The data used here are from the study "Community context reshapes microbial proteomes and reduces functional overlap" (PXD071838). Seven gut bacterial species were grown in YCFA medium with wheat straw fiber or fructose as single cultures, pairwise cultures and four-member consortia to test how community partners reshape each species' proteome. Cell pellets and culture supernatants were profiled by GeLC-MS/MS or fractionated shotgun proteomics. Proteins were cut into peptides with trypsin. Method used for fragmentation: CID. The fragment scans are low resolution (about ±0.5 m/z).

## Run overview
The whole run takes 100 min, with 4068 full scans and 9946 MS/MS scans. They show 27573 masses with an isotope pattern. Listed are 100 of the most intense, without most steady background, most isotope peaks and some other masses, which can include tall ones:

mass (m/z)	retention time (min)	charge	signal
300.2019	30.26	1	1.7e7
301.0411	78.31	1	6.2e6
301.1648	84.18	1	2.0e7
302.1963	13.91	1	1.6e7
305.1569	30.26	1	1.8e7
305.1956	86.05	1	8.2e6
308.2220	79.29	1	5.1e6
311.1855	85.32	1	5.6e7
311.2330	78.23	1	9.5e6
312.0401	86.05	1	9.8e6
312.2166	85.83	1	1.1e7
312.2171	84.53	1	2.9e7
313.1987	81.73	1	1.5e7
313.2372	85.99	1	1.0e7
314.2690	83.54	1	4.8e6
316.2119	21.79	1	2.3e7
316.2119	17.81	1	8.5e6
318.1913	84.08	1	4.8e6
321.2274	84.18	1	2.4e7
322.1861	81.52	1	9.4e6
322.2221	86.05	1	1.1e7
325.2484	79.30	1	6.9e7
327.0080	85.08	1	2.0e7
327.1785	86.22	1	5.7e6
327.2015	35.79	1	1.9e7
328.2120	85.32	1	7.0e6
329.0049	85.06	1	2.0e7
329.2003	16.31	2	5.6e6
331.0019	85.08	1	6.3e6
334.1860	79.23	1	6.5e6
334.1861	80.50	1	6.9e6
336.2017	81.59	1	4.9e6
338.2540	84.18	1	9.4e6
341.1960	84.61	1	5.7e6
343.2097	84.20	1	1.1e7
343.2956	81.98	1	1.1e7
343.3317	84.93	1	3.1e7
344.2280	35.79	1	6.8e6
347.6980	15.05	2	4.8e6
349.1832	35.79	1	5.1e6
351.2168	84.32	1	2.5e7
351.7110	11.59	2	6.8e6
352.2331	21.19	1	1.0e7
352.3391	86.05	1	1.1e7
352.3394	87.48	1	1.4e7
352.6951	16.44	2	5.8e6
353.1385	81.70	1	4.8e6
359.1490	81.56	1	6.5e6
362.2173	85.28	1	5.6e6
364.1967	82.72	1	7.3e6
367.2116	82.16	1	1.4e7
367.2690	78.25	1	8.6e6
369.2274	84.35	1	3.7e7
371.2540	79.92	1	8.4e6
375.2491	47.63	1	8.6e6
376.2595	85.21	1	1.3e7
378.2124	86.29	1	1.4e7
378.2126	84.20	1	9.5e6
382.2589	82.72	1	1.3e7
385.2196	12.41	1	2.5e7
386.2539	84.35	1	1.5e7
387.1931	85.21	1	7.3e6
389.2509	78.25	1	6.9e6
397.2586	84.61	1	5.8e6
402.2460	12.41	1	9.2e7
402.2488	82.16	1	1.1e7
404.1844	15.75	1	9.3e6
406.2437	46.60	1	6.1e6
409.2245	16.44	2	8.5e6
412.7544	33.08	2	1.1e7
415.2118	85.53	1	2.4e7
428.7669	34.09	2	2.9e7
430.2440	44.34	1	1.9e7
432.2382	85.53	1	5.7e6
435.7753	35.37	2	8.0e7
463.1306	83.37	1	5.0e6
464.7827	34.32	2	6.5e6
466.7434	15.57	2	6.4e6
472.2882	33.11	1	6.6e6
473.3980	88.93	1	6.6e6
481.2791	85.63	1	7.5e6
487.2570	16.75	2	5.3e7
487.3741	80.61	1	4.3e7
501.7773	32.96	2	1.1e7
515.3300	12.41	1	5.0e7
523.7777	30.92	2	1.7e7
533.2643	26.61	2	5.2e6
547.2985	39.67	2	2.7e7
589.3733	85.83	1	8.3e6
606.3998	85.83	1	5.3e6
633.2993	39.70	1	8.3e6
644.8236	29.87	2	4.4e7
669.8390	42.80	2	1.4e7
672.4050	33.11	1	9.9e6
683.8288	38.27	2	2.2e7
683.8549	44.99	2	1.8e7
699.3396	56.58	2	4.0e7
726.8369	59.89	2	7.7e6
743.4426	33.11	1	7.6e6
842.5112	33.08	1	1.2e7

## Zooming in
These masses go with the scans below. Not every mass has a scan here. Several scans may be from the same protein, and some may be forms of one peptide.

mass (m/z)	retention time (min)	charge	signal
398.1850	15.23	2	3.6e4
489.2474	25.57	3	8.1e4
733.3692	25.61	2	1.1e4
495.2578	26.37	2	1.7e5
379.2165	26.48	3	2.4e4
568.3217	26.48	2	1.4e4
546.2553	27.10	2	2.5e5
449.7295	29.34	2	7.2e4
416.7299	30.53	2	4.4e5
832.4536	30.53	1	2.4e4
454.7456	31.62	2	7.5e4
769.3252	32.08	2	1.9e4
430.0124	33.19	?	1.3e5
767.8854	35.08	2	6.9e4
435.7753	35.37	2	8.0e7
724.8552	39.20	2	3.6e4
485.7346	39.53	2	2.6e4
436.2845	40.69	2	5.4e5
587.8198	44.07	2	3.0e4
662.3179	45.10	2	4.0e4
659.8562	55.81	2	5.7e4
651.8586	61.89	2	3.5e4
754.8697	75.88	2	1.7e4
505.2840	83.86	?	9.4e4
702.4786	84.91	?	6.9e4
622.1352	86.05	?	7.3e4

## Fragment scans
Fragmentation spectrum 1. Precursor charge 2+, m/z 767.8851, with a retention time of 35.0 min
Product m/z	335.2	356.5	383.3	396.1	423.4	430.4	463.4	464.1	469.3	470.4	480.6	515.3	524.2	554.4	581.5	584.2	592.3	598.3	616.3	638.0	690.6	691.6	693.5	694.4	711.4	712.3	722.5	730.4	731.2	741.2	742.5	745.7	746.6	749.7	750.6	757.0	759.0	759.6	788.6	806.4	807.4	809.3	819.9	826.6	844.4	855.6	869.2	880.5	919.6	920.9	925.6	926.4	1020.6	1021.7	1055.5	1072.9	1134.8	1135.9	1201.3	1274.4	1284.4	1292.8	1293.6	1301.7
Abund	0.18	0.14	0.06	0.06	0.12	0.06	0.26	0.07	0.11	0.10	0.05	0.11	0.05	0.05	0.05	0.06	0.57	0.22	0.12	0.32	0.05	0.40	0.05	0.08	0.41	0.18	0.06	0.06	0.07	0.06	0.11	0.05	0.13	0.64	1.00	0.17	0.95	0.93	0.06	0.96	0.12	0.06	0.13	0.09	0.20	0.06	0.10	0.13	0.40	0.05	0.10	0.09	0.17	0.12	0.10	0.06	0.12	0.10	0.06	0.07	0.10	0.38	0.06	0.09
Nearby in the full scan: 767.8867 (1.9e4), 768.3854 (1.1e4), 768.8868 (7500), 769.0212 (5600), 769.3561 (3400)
Annotation: 335.2 [y3], 463.4 [y4], 592.3 [y5], 806.4 [y7], 919.6 [y8], 1020.6 [y9], 1134.8 [y10], 1292.8 [y12], 515.3 [b5], 616.3 [b6], 844.4 [b8], 1301.7 [b12], 638.0 [y12-H2O^2+], 383.3 [b4-H2O], 598.3 [b6-H2O], 925.6 [b9-H2O], 1055.5 [b10-NH3], 711.4 [y13^2+ or b7-H2O], 759.0 [parent-H2O^2+], 807.4 [y7 isotope], 1021.7 [y9 isotope], 1135.9 [y10 isotope], 1293.6 [y12 isotope]
Sequences that fit:
1. IEGTNTIDVEQTSK - 99%

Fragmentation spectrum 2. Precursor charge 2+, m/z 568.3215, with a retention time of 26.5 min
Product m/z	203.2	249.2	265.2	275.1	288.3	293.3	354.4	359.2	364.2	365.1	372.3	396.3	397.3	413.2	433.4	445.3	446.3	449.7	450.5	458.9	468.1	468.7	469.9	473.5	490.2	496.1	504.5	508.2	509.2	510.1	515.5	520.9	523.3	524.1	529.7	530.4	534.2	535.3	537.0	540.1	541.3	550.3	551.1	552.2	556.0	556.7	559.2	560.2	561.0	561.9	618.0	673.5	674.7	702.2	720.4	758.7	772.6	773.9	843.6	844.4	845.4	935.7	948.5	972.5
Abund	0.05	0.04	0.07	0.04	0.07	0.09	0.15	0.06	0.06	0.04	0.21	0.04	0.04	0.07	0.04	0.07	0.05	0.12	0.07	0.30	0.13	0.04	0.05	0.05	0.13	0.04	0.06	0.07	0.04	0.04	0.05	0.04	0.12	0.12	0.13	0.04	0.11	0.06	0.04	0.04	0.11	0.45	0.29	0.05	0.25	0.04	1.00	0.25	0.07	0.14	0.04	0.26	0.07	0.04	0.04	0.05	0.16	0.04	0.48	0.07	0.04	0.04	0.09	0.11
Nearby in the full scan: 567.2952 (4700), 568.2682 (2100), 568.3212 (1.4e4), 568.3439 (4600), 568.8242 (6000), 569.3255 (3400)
Annotation: 673.5 [y6], 772.6 [y7], 843.6 [y8], 293.3 [b2], 364.2 [b3], 265.2 [a2], 972.5 [y9 or b9-NH3], 559.2 [parent-H2O^2+]
Sequences that fit:
1. YEAVVEAVKK - 99%

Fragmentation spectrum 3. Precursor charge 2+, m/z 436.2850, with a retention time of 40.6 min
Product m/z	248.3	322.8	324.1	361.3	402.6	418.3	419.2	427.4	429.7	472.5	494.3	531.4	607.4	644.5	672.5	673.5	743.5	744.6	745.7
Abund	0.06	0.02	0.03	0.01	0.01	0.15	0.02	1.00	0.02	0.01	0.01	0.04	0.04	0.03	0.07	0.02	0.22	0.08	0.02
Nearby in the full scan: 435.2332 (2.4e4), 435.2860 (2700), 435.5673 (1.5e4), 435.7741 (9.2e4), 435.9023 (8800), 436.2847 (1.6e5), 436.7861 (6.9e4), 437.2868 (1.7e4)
Annotation: 248.3 [y2], 361.3 [y3], 418.3 [y4], 531.4 [y5], 644.5 [y6], 322.8 [y6^2+], 743.5 [y7], 494.3 [b5-NH3], 607.4 [b6-NH3], 427.4 [parent-H2O^2+], 419.2 [y4 isotope], 744.6 [y7 isotope]
Sequences that fit:
1. QVILGITK - 50%
2. QVLLGITK - 50%
Mass alone cannot separate the I and L versions.

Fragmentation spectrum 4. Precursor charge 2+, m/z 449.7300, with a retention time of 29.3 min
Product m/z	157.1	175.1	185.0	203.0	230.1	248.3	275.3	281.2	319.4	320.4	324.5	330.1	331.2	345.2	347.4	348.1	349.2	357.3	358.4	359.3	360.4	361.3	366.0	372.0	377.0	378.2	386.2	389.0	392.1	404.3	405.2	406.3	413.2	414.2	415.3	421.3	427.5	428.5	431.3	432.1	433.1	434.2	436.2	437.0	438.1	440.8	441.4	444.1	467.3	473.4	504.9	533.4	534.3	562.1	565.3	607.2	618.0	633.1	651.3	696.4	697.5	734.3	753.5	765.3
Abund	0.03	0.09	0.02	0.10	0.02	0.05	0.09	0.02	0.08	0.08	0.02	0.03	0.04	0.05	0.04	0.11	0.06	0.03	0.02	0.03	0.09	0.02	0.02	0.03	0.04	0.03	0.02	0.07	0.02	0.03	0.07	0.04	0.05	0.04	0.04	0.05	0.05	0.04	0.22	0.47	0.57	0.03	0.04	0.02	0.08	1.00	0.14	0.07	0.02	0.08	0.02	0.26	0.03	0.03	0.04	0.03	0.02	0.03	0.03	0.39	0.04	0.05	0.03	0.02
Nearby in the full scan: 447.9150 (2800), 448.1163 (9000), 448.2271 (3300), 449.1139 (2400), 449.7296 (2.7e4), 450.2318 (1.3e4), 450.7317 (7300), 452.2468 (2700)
Annotation: 248.3 [y2], 319.4 [y3], 432.1 [y4], 533.4 [y5], 696.4 [y6], 203.0 [b2], 467.3 [b4], 651.3 [b6], 185.0 [b2-H2O], 348.1 [b3-H2O], 734.3 [b7-H2O], 175.1 [a2], 440.8 [parent-H2O^2+], 534.3 [y5 isotope], 697.5 [y6 isotope]
Sequences that fit:
1. DSYTLATK - 95%

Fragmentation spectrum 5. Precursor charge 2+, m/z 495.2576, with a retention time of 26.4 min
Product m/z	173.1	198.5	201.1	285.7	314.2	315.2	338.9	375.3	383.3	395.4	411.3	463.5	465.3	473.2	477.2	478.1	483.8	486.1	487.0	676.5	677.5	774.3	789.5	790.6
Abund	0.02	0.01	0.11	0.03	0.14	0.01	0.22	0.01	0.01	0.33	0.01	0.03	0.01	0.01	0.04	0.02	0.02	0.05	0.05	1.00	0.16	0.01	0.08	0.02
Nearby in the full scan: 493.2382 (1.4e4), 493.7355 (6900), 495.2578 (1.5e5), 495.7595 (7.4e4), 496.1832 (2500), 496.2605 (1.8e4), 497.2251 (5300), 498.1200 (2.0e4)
Annotation: 375.3 [y3], 676.5 [y6], 338.9 [y6^2+], 789.5 [y7], 395.4 [y7^2+], 201.1 [b2], 314.2 [b3], 411.3 [b4], 677.5 [y6 isotope], 790.6 [y7 isotope]
Sequences that fit:
1. AEIPGM(ox)TVR - 98%

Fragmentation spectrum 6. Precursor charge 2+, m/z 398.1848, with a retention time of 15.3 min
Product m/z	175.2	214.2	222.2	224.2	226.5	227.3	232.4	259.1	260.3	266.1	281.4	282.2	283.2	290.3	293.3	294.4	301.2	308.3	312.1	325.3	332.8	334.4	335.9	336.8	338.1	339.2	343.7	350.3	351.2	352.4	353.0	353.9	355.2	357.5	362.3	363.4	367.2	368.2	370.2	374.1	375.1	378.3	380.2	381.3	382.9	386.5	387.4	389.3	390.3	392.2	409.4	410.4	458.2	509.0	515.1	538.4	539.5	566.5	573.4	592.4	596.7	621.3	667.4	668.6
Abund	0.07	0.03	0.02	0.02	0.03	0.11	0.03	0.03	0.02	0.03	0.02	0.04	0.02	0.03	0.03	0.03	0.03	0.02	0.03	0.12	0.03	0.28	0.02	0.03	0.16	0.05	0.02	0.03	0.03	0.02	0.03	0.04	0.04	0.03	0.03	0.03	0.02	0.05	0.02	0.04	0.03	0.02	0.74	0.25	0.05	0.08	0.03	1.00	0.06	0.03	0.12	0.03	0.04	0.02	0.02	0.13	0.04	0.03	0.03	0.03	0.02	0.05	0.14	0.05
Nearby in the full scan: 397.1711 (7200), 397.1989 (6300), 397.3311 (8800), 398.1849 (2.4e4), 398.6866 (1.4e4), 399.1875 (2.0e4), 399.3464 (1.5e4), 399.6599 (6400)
Annotation: 175.2 [y1], 338.1 [y2], 409.4 [y3], 538.4 [y4], 667.4 [y5], 334.4 [y5^2+], 621.3 [b6], 325.3 [y5-H2O^2+], 389.3 [parent-H2O^2+], 410.4 [y3 isotope], 539.5 [y4 isotope], 668.6 [y5 isotope]
Sequences that fit:
1. GAEEAYR - 95%

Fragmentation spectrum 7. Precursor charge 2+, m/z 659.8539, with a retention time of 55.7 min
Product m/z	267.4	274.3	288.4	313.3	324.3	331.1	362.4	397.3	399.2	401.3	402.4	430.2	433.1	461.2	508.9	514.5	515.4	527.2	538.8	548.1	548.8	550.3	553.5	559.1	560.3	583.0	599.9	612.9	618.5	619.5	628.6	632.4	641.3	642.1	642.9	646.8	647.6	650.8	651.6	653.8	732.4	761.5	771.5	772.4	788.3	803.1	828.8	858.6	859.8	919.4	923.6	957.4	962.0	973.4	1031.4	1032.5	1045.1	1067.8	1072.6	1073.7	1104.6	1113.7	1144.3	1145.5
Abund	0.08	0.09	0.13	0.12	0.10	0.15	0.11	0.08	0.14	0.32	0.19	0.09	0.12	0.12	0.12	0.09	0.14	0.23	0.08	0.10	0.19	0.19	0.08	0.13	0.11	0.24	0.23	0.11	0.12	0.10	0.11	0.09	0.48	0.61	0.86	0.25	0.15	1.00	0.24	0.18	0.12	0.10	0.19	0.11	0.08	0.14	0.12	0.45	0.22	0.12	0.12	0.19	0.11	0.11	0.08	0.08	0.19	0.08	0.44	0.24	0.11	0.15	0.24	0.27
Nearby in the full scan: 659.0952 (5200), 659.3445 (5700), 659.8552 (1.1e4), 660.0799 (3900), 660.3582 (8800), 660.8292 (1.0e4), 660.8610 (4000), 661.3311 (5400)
Annotation: 288.4 [y2], 401.3 [y3], 514.5 [y4], 771.5 [y6], 858.6 [y7], 957.4 [y8], 1072.6 [y9], 461.2 [b4], 548.1 [b5], 1031.4 [b9], 788.3 [b7-NH3], 650.8 [parent-H2O^2+], 772.4 [y6 isotope], 859.8 [y7 isotope], 1073.7 [y9 isotope]
Sequences that fit:
1. M(ox)VDVSQELIIR - 99%

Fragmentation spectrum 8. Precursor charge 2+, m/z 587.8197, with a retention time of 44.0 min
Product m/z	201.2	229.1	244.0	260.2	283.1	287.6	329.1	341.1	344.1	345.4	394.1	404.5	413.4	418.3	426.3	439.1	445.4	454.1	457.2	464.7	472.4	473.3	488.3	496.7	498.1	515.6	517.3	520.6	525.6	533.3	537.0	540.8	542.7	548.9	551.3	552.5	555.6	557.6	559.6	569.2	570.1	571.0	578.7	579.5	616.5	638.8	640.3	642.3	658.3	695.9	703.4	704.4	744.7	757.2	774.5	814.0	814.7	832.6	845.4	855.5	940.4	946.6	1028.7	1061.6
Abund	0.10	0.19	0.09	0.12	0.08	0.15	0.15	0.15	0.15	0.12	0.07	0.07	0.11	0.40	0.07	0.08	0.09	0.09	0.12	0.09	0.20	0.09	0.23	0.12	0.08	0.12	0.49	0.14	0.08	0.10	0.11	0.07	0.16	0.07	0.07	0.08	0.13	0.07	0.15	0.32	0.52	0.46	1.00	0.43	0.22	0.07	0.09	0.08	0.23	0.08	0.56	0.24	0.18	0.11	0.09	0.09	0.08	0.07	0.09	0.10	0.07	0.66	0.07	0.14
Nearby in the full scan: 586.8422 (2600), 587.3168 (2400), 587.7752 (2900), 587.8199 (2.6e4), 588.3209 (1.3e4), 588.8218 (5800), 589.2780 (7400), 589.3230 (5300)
Annotation: 418.3 [y4], 517.3 [y5], 616.5 [y6], 703.4 [y7], 774.5 [y8], 946.6 [y10], 1061.6 [y11], 229.1 [b2], 344.1 [b3], 658.3 [b7], 1028.7 [b11], 640.3 [b7-H2O], 201.2 [a2 or y2-NH3], 578.7 [parent-H2O^2+], 704.4 [y7 isotope]
Sequences that fit:
1. LDDGASVVSIAK - 99%

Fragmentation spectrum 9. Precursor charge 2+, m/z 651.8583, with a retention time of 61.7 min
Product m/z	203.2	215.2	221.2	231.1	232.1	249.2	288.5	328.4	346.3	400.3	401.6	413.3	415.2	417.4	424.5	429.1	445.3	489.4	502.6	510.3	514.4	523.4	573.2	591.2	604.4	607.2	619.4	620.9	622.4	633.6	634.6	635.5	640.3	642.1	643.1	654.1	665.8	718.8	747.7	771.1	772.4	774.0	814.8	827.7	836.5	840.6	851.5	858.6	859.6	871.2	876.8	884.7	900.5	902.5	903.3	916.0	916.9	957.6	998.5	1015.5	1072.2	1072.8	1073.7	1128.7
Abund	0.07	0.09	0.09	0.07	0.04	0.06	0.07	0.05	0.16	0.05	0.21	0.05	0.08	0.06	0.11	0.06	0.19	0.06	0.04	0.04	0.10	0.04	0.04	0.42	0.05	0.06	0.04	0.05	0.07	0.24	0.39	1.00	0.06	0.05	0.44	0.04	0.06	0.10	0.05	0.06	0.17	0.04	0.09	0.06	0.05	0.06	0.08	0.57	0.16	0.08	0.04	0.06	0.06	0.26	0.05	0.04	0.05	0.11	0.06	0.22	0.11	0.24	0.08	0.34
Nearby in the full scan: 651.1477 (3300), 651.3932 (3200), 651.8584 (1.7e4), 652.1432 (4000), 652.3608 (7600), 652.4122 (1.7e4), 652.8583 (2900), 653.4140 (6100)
Against scan 7, this peptide measures about 15.99 Da lighter. The peaks in common include that scan's y2, y3, y7, y8 and y9. Moved by the same mass: scan 7's b4 to 445.3, b9 to 1015.5.
Annotation: 288.5 [y2], 401.6 [y3], 858.6 [y7], 957.6 [y8], 1072.8 [y9], 231.1 [b2], 346.3 [b3], 445.3 [b4], 902.5 [b8], 1015.5 [b9], 1128.7 [b10], 840.6 [y7-H2O], 328.4 [b3-H2O], 772.4 [b7-NH3], 998.5 [b9-NH3], 203.2 [a2], 417.4 [a4], 514.4 [y4 or b5-H2O], 643.1 [parent-H2O^2+], 859.6 [y7 isotope], 1073.7 [y9 isotope]
Sequences that fit:
1. MVDVSQELIIR - 99%

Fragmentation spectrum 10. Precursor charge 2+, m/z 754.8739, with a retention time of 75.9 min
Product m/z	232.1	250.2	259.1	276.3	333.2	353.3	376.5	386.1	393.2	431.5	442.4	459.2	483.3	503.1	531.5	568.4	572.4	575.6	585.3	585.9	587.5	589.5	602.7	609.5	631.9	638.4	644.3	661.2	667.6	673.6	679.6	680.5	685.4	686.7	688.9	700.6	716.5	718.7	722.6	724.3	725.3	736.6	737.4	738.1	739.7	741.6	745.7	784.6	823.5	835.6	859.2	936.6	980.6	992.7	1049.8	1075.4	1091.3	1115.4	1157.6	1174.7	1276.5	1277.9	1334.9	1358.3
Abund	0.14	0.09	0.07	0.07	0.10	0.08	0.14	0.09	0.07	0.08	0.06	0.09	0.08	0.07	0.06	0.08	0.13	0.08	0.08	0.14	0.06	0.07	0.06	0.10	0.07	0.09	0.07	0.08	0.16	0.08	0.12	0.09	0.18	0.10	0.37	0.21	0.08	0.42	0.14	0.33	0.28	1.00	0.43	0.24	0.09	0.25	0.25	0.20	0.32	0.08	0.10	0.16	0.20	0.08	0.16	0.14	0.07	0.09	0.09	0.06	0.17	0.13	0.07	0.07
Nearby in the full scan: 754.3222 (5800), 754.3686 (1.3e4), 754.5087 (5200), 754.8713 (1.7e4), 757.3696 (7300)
Annotation: 232.1 [y2], 333.2 [y3], 609.5 [y5], 724.3 [y6], 823.5 [y7], 936.6 [y8], 1049.8 [y9], 1277.9 [y11], 459.2 [b4], 572.4 [b5], 685.4 [b6], 784.6 [b7], 1157.6 [b10-H2O], 745.7 [parent-H2O^2+]
Sequences that fit:
1. DDEVLIVDEFTGR via the M+1 peak - 99%

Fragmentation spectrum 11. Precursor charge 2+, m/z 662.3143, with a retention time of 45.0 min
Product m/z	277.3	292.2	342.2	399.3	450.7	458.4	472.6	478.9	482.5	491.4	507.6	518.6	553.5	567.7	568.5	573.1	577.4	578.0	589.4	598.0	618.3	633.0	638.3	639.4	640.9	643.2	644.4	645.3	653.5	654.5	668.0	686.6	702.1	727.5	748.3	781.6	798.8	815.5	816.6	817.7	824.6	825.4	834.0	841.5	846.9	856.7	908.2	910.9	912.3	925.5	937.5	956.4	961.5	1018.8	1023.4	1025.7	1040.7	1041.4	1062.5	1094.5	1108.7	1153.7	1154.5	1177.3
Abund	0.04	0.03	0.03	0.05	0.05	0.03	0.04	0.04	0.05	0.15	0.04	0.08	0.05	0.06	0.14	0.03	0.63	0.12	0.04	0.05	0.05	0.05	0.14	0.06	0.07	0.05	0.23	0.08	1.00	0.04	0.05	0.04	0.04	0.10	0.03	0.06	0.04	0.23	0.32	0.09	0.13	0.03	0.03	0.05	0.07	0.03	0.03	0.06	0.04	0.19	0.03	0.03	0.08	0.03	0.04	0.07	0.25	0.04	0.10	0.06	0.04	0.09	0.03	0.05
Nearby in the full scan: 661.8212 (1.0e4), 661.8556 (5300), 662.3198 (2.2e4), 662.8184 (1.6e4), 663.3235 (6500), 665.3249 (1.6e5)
Annotation: 491.4 [y4], 638.3 [y5], 824.6 [y6], 925.5 [y7], 1040.7 [y8], 1153.7 [y9], 577.4 [y9^2+], 399.3 [b4], 686.6 [b6], 961.5 [b8], 1062.5 [b9], 1023.4 [y8-NH3], 568.5 [y9-H2O^2+], 482.5 [b5-H2O], 815.5 [b7-H2O], 653.5 [parent-H2O^2+], 639.4 [y5 isotope], 825.4 [y6 isotope], 1154.5 [y9 isotope]
Sequences that fit:
1. AVIDTWM(ox)QTDK - 99%

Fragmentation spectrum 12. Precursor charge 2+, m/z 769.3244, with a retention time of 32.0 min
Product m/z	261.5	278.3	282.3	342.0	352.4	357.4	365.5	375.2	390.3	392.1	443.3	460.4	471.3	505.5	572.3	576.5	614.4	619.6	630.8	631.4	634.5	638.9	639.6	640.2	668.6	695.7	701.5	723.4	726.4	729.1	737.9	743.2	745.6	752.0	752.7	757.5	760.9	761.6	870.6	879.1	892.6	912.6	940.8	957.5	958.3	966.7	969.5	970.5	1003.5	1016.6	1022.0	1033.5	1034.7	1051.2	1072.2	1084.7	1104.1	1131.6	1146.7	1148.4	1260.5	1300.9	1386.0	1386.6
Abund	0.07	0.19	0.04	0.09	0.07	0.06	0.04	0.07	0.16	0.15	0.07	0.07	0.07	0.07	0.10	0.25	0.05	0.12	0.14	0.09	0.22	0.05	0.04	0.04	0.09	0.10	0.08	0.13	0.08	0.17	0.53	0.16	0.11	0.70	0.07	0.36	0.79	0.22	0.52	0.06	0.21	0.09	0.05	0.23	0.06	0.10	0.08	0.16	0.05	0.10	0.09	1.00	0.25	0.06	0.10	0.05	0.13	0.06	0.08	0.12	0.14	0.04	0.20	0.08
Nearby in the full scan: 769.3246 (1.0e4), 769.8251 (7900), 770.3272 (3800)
Annotation: 390.3 [y4], 576.5 [y6], 723.4 [y7], 870.6 [y8], 1033.5 [y9], 1146.7 [y10], 1260.5 [y11], 630.8 [y11^2+], 278.3 [b2], 392.1 [b3], 668.6 [b5], 1148.4 [b9], 375.2 [b3-NH3], 1131.6 [b9-NH3], 1016.6 [b8-NH3 or y9-NH3], 1034.7 [y9 isotope]
Sequences that fit:
1. YNNIYM(ox)M(ox)ADSGAR - 99%

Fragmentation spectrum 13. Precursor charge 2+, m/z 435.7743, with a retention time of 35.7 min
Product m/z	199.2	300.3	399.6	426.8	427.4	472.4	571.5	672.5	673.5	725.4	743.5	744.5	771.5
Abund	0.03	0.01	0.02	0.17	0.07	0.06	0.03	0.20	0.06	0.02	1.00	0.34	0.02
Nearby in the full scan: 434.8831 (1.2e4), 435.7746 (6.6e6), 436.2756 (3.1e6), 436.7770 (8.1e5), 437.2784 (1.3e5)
Annotation: none
Sequences that fit: unknown

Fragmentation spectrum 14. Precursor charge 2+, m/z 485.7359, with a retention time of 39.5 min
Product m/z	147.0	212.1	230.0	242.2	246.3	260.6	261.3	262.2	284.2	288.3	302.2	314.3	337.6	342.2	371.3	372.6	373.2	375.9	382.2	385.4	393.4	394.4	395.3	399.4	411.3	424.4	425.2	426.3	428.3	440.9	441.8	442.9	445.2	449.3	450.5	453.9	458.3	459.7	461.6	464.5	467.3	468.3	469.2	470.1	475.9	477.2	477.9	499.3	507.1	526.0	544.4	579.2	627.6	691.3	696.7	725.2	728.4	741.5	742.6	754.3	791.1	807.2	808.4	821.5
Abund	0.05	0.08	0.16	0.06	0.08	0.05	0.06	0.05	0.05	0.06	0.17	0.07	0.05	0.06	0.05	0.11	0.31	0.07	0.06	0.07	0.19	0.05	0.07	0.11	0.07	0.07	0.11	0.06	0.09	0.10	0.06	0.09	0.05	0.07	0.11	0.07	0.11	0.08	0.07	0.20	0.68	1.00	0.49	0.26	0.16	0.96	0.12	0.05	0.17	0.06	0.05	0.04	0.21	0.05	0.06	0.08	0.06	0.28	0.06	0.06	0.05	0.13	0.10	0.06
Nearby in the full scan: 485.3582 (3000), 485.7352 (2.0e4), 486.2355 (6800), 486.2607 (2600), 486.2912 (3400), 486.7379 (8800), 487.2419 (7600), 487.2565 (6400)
Annotation: 246.3 [y2], 393.4 [y3], 464.5 [y4], 627.6 [y5], 741.5 [y6], 428.3 [y7^2+], 230.0 [b2], 507.1 [b4], 725.2 [b6], 212.1 [b2-H2O], 477.2 [parent-H2O^2+], 394.4 [y3 isotope], 742.6 [y6 isotope]
Sequences that fit:
1. DNNYAFVK - 99%

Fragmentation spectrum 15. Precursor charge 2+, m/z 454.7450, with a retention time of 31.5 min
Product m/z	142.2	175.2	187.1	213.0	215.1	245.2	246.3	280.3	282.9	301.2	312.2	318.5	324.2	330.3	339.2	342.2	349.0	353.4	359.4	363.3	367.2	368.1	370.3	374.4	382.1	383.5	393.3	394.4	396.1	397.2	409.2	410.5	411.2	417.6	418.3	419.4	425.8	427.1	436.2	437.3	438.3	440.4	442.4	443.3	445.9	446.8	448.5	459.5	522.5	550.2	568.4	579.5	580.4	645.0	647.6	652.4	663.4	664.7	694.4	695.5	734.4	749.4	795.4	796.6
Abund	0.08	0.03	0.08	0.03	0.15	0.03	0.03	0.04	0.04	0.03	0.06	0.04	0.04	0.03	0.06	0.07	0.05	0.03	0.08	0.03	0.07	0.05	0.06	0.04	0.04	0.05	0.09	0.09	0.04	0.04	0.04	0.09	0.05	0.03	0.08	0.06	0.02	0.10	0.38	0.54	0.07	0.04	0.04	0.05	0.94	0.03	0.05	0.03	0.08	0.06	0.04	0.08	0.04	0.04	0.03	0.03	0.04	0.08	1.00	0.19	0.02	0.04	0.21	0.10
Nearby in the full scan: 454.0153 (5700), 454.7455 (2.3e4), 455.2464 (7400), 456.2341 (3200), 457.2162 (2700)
Annotation: 175.2 [y1], 246.3 [y2], 359.4 [y3], 579.5 [y5], 694.4 [y6], 795.4 [y7], 215.1 [b2], 330.3 [b3], 550.2 [b5], 663.4 [b6], 734.4 [b7], 312.2 [b3-H2O], 187.1 [a2], 445.9 [parent-H2O^2+], 580.4 [y5 isotope], 695.5 [y6 isotope], 796.6 [y7 isotope]
Sequences that fit:
1. ITDGYLAR - 99%

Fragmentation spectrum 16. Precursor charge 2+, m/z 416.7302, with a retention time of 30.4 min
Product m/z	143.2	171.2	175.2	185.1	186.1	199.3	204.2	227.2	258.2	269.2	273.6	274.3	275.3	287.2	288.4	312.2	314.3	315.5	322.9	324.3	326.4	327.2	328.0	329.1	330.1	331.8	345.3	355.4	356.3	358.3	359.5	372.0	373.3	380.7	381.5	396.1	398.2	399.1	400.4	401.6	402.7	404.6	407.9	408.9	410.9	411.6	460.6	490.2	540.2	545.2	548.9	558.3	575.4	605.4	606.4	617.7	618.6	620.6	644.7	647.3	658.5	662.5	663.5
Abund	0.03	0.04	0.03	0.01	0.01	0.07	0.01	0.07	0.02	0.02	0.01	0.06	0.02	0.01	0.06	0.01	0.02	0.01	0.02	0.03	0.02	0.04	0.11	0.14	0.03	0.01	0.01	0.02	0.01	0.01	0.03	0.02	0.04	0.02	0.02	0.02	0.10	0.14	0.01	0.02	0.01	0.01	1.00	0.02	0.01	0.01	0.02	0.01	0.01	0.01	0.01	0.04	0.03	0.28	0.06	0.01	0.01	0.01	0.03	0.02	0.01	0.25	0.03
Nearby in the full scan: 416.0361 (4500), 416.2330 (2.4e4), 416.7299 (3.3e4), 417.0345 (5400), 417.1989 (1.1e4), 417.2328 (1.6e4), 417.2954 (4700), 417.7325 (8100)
Annotation: 175.2 [y1], 359.5 [y3], 575.4 [y5], 662.5 [y6], 171.2 [b2], 373.3 [b4], 558.3 [y5-NH3], 143.2 [a2], 407.9 [parent-H2O^2+], 663.5 [y6 isotope]
Sequences that fit:
1. GLSDTALR - 98%

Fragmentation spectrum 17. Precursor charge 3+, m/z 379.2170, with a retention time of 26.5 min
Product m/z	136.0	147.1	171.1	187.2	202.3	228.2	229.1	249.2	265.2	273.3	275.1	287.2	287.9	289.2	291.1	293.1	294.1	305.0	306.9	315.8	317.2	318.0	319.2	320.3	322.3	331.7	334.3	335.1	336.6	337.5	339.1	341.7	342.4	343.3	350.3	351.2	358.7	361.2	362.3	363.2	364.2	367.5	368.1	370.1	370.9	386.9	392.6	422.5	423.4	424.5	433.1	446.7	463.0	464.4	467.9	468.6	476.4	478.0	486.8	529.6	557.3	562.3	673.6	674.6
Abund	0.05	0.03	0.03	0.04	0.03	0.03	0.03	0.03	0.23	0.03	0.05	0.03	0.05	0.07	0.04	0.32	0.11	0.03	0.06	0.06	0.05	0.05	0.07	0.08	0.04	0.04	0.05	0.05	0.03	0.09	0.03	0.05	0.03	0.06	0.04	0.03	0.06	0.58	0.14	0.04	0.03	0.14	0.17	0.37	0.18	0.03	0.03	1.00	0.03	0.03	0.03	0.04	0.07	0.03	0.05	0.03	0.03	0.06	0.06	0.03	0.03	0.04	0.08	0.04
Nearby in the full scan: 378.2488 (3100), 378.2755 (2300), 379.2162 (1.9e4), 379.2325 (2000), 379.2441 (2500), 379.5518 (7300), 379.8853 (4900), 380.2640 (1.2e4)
Annotation: 147.1 [y1], 422.5 [y8^2+], 293.1 [b2], 562.3 [b5], 265.2 [a2], 337.5 [y6^2+ or b6-H2O^2+]
Sequences that fit:
1. YEAVVEAVKK - 99%

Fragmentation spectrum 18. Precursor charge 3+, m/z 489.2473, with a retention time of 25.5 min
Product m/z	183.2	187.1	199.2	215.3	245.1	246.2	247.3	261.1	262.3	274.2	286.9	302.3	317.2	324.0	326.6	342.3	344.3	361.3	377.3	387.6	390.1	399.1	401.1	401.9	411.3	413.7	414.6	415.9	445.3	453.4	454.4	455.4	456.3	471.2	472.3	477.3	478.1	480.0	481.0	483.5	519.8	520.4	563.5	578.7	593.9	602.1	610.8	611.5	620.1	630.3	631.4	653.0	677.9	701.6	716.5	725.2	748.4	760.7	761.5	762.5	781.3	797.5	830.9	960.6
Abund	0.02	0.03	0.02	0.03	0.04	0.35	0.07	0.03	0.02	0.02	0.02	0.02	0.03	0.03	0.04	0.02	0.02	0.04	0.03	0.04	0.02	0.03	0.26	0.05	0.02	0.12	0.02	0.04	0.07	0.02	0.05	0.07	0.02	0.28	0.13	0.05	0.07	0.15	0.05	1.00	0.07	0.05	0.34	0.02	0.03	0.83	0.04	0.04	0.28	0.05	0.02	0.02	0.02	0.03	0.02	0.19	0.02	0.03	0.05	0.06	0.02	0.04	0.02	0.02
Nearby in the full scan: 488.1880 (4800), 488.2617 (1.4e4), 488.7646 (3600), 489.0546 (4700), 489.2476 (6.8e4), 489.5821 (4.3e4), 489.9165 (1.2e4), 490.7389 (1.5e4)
Annotation: 246.2 [y2], 361.3 [y3], 781.3 [y6], 455.4 [y7^2+], 519.8 [y8^2+], 563.5 [y9^2+], 620.1 [y10^2+], 413.7 [y10^3+], 471.2 [y4-H2O], 602.1 [b10-H2O^2+ or b10-NH3^2+], 483.5 [parent-H2O^3+]
Sequences that fit:
1. QVLSEKEYQDAR - 99%

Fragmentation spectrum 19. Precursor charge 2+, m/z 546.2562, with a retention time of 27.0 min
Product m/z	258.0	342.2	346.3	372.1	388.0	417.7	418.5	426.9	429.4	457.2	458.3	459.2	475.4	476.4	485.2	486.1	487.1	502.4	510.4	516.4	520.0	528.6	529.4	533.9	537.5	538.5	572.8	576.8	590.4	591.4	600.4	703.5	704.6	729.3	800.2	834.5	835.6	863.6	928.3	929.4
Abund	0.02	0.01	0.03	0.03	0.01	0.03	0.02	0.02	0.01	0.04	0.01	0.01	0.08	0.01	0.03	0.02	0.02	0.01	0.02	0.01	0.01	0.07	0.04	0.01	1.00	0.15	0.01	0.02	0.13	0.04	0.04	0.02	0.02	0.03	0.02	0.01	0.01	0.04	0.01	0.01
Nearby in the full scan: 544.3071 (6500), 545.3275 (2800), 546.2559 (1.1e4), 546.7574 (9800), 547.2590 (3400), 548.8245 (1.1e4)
Annotation: 346.3 [y3], 475.4 [y4], 590.4 [y5], 703.5 [y6], 417.7 [y7^2+], 372.1 [b3-NH3], 485.2 [b4-NH3], 600.4 [b5-NH3], 729.3 [b6-NH3], 537.5 [parent-H2O^2+], 476.4 [y4 isotope], 591.4 [y5 isotope]
Sequences that fit:
1. QEMLDEAQK - 99%

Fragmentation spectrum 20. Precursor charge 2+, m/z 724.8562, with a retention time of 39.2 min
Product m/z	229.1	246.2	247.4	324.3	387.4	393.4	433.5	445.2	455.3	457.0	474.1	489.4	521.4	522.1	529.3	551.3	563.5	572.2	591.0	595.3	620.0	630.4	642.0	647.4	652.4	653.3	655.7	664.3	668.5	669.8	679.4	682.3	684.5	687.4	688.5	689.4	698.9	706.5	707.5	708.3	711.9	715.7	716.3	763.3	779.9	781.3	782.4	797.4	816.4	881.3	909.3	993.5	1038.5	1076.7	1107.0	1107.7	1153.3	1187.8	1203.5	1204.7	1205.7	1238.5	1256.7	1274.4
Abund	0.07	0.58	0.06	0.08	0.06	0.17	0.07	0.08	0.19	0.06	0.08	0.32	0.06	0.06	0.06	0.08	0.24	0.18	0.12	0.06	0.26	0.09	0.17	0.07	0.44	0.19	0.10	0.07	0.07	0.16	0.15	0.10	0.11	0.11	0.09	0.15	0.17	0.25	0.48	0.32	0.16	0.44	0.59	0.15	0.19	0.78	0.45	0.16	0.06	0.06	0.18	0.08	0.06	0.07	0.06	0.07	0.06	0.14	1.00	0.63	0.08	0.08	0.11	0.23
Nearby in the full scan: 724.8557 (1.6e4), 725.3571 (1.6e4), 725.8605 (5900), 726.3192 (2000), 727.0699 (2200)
Against scan 18, the neutral mass is about 17.02 Da lighter. The peaks in common include scan 18's y2, y6, y7^2+, y9^2+ and y10^2+.
Annotation: 246.2 [y2], 489.4 [y4], 652.4 [y5], 781.3 [y6], 909.3 [y7], 455.3 [y7^2+], 1038.5 [y8], 563.5 [y9^2+], 1238.5 [y10], 620.0 [y10^2+], 324.3 [b3], 668.5 [b6], 797.4 [b7], 1203.5 [b10], 1274.4 [b11], 229.1 [y2-NH3], 763.3 [y6-H2O], 522.1 [b5-H2O], 715.7 [parent-H2O^2+], 653.3 [y5 isotope], 782.4 [y6 isotope], 1204.7 [b10 isotope]
Sequences that fit:
1. (pyro)-QVLSEKEYQDAR - 99%

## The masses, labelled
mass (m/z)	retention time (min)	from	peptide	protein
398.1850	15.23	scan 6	GAEEAYR	gyrA
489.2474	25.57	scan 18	QVLSEKEYQDAR	rpoC
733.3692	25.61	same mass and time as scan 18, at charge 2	QVLSEKEYQDAR	rpoC
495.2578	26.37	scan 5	AEIPGM(ox)TVR	rpoC
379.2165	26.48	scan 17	YEAVVEAVKK	secA
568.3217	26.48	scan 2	YEAVVEAVKK	secA
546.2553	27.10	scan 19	QEMLDEAQK	rpoC
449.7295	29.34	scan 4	DSYTLATK	4Fe-4S ferredoxin-type domain-containing protein (A0A1M6FBD9)
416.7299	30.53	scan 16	GLSDTALR	rpoC
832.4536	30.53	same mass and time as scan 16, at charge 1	GLSDTALR	rpoC
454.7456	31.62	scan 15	ITDGYLAR	ilvD
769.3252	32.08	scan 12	YNNIYM(ox)M(ox)ADSGAR	rpoC
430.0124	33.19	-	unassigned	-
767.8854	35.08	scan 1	IEGTNTIDVEQTSK	4Fe-4S ferredoxin-type domain-containing protein (A0A1M6FBD9)
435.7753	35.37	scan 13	unassigned	-
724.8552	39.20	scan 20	(pyro)-QVLSEKEYQDAR	rpoC
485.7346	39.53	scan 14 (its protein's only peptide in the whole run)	DNNYAFVK	beta-fructofuranosidase (A0A1M5WD57) (rests on one peptide)
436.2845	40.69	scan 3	QVILGITK (I or L uncertain)	rpoC
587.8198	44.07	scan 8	LDDGASVVSIAK	gyrA
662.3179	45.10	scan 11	AVIDTWM(ox)QTDK	rpoC
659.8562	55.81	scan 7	M(ox)VDVSQELIIR	rpoC
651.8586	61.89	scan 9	MVDVSQELIIR	rpoC
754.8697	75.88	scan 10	DDEVLIVDEFTGR via the M+1 peak	secA
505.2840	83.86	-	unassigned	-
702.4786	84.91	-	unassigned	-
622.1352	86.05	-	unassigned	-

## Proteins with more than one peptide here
- Scans 1 and 4: 2 peptides of 4Fe-4S ferredoxin-type domain-containing protein (SAMN02745229_03882, A0A1M6FBD9, Butyrivibrio fibrisolvens). These scans cover residues 23-36 and 73-80 of its 376 residues.
- Scans 2, 10 and 17: 2 peptides of Protein translocase subunit SecA (secA, A0A1M5ZS08, Butyrivibrio fibrisolvens). These scans cover residues 330-342 and 435-444 of its 858 residues.
- Scans 3, 5, 7, 9, 11, 12, 16, 18, 19 and 20: 8 peptides of DNA-directed RNA polymerase subunit beta' (rpoC, A0A1M5ZRN0, Butyrivibrio fibrisolvens). These scans cover residues 170-181, 669-677, 699-709, 722-734, 785-792, 803-813, 822-830 and 1127-1134 of its 1242 residues.
- Scans 6 and 8: 2 peptides of DNA gyrase subunit A (gyrA, A0A1M6C5E6, Butyrivibrio fibrisolvens). These scans cover residues 257-263 and 822-833 of its 896 residues.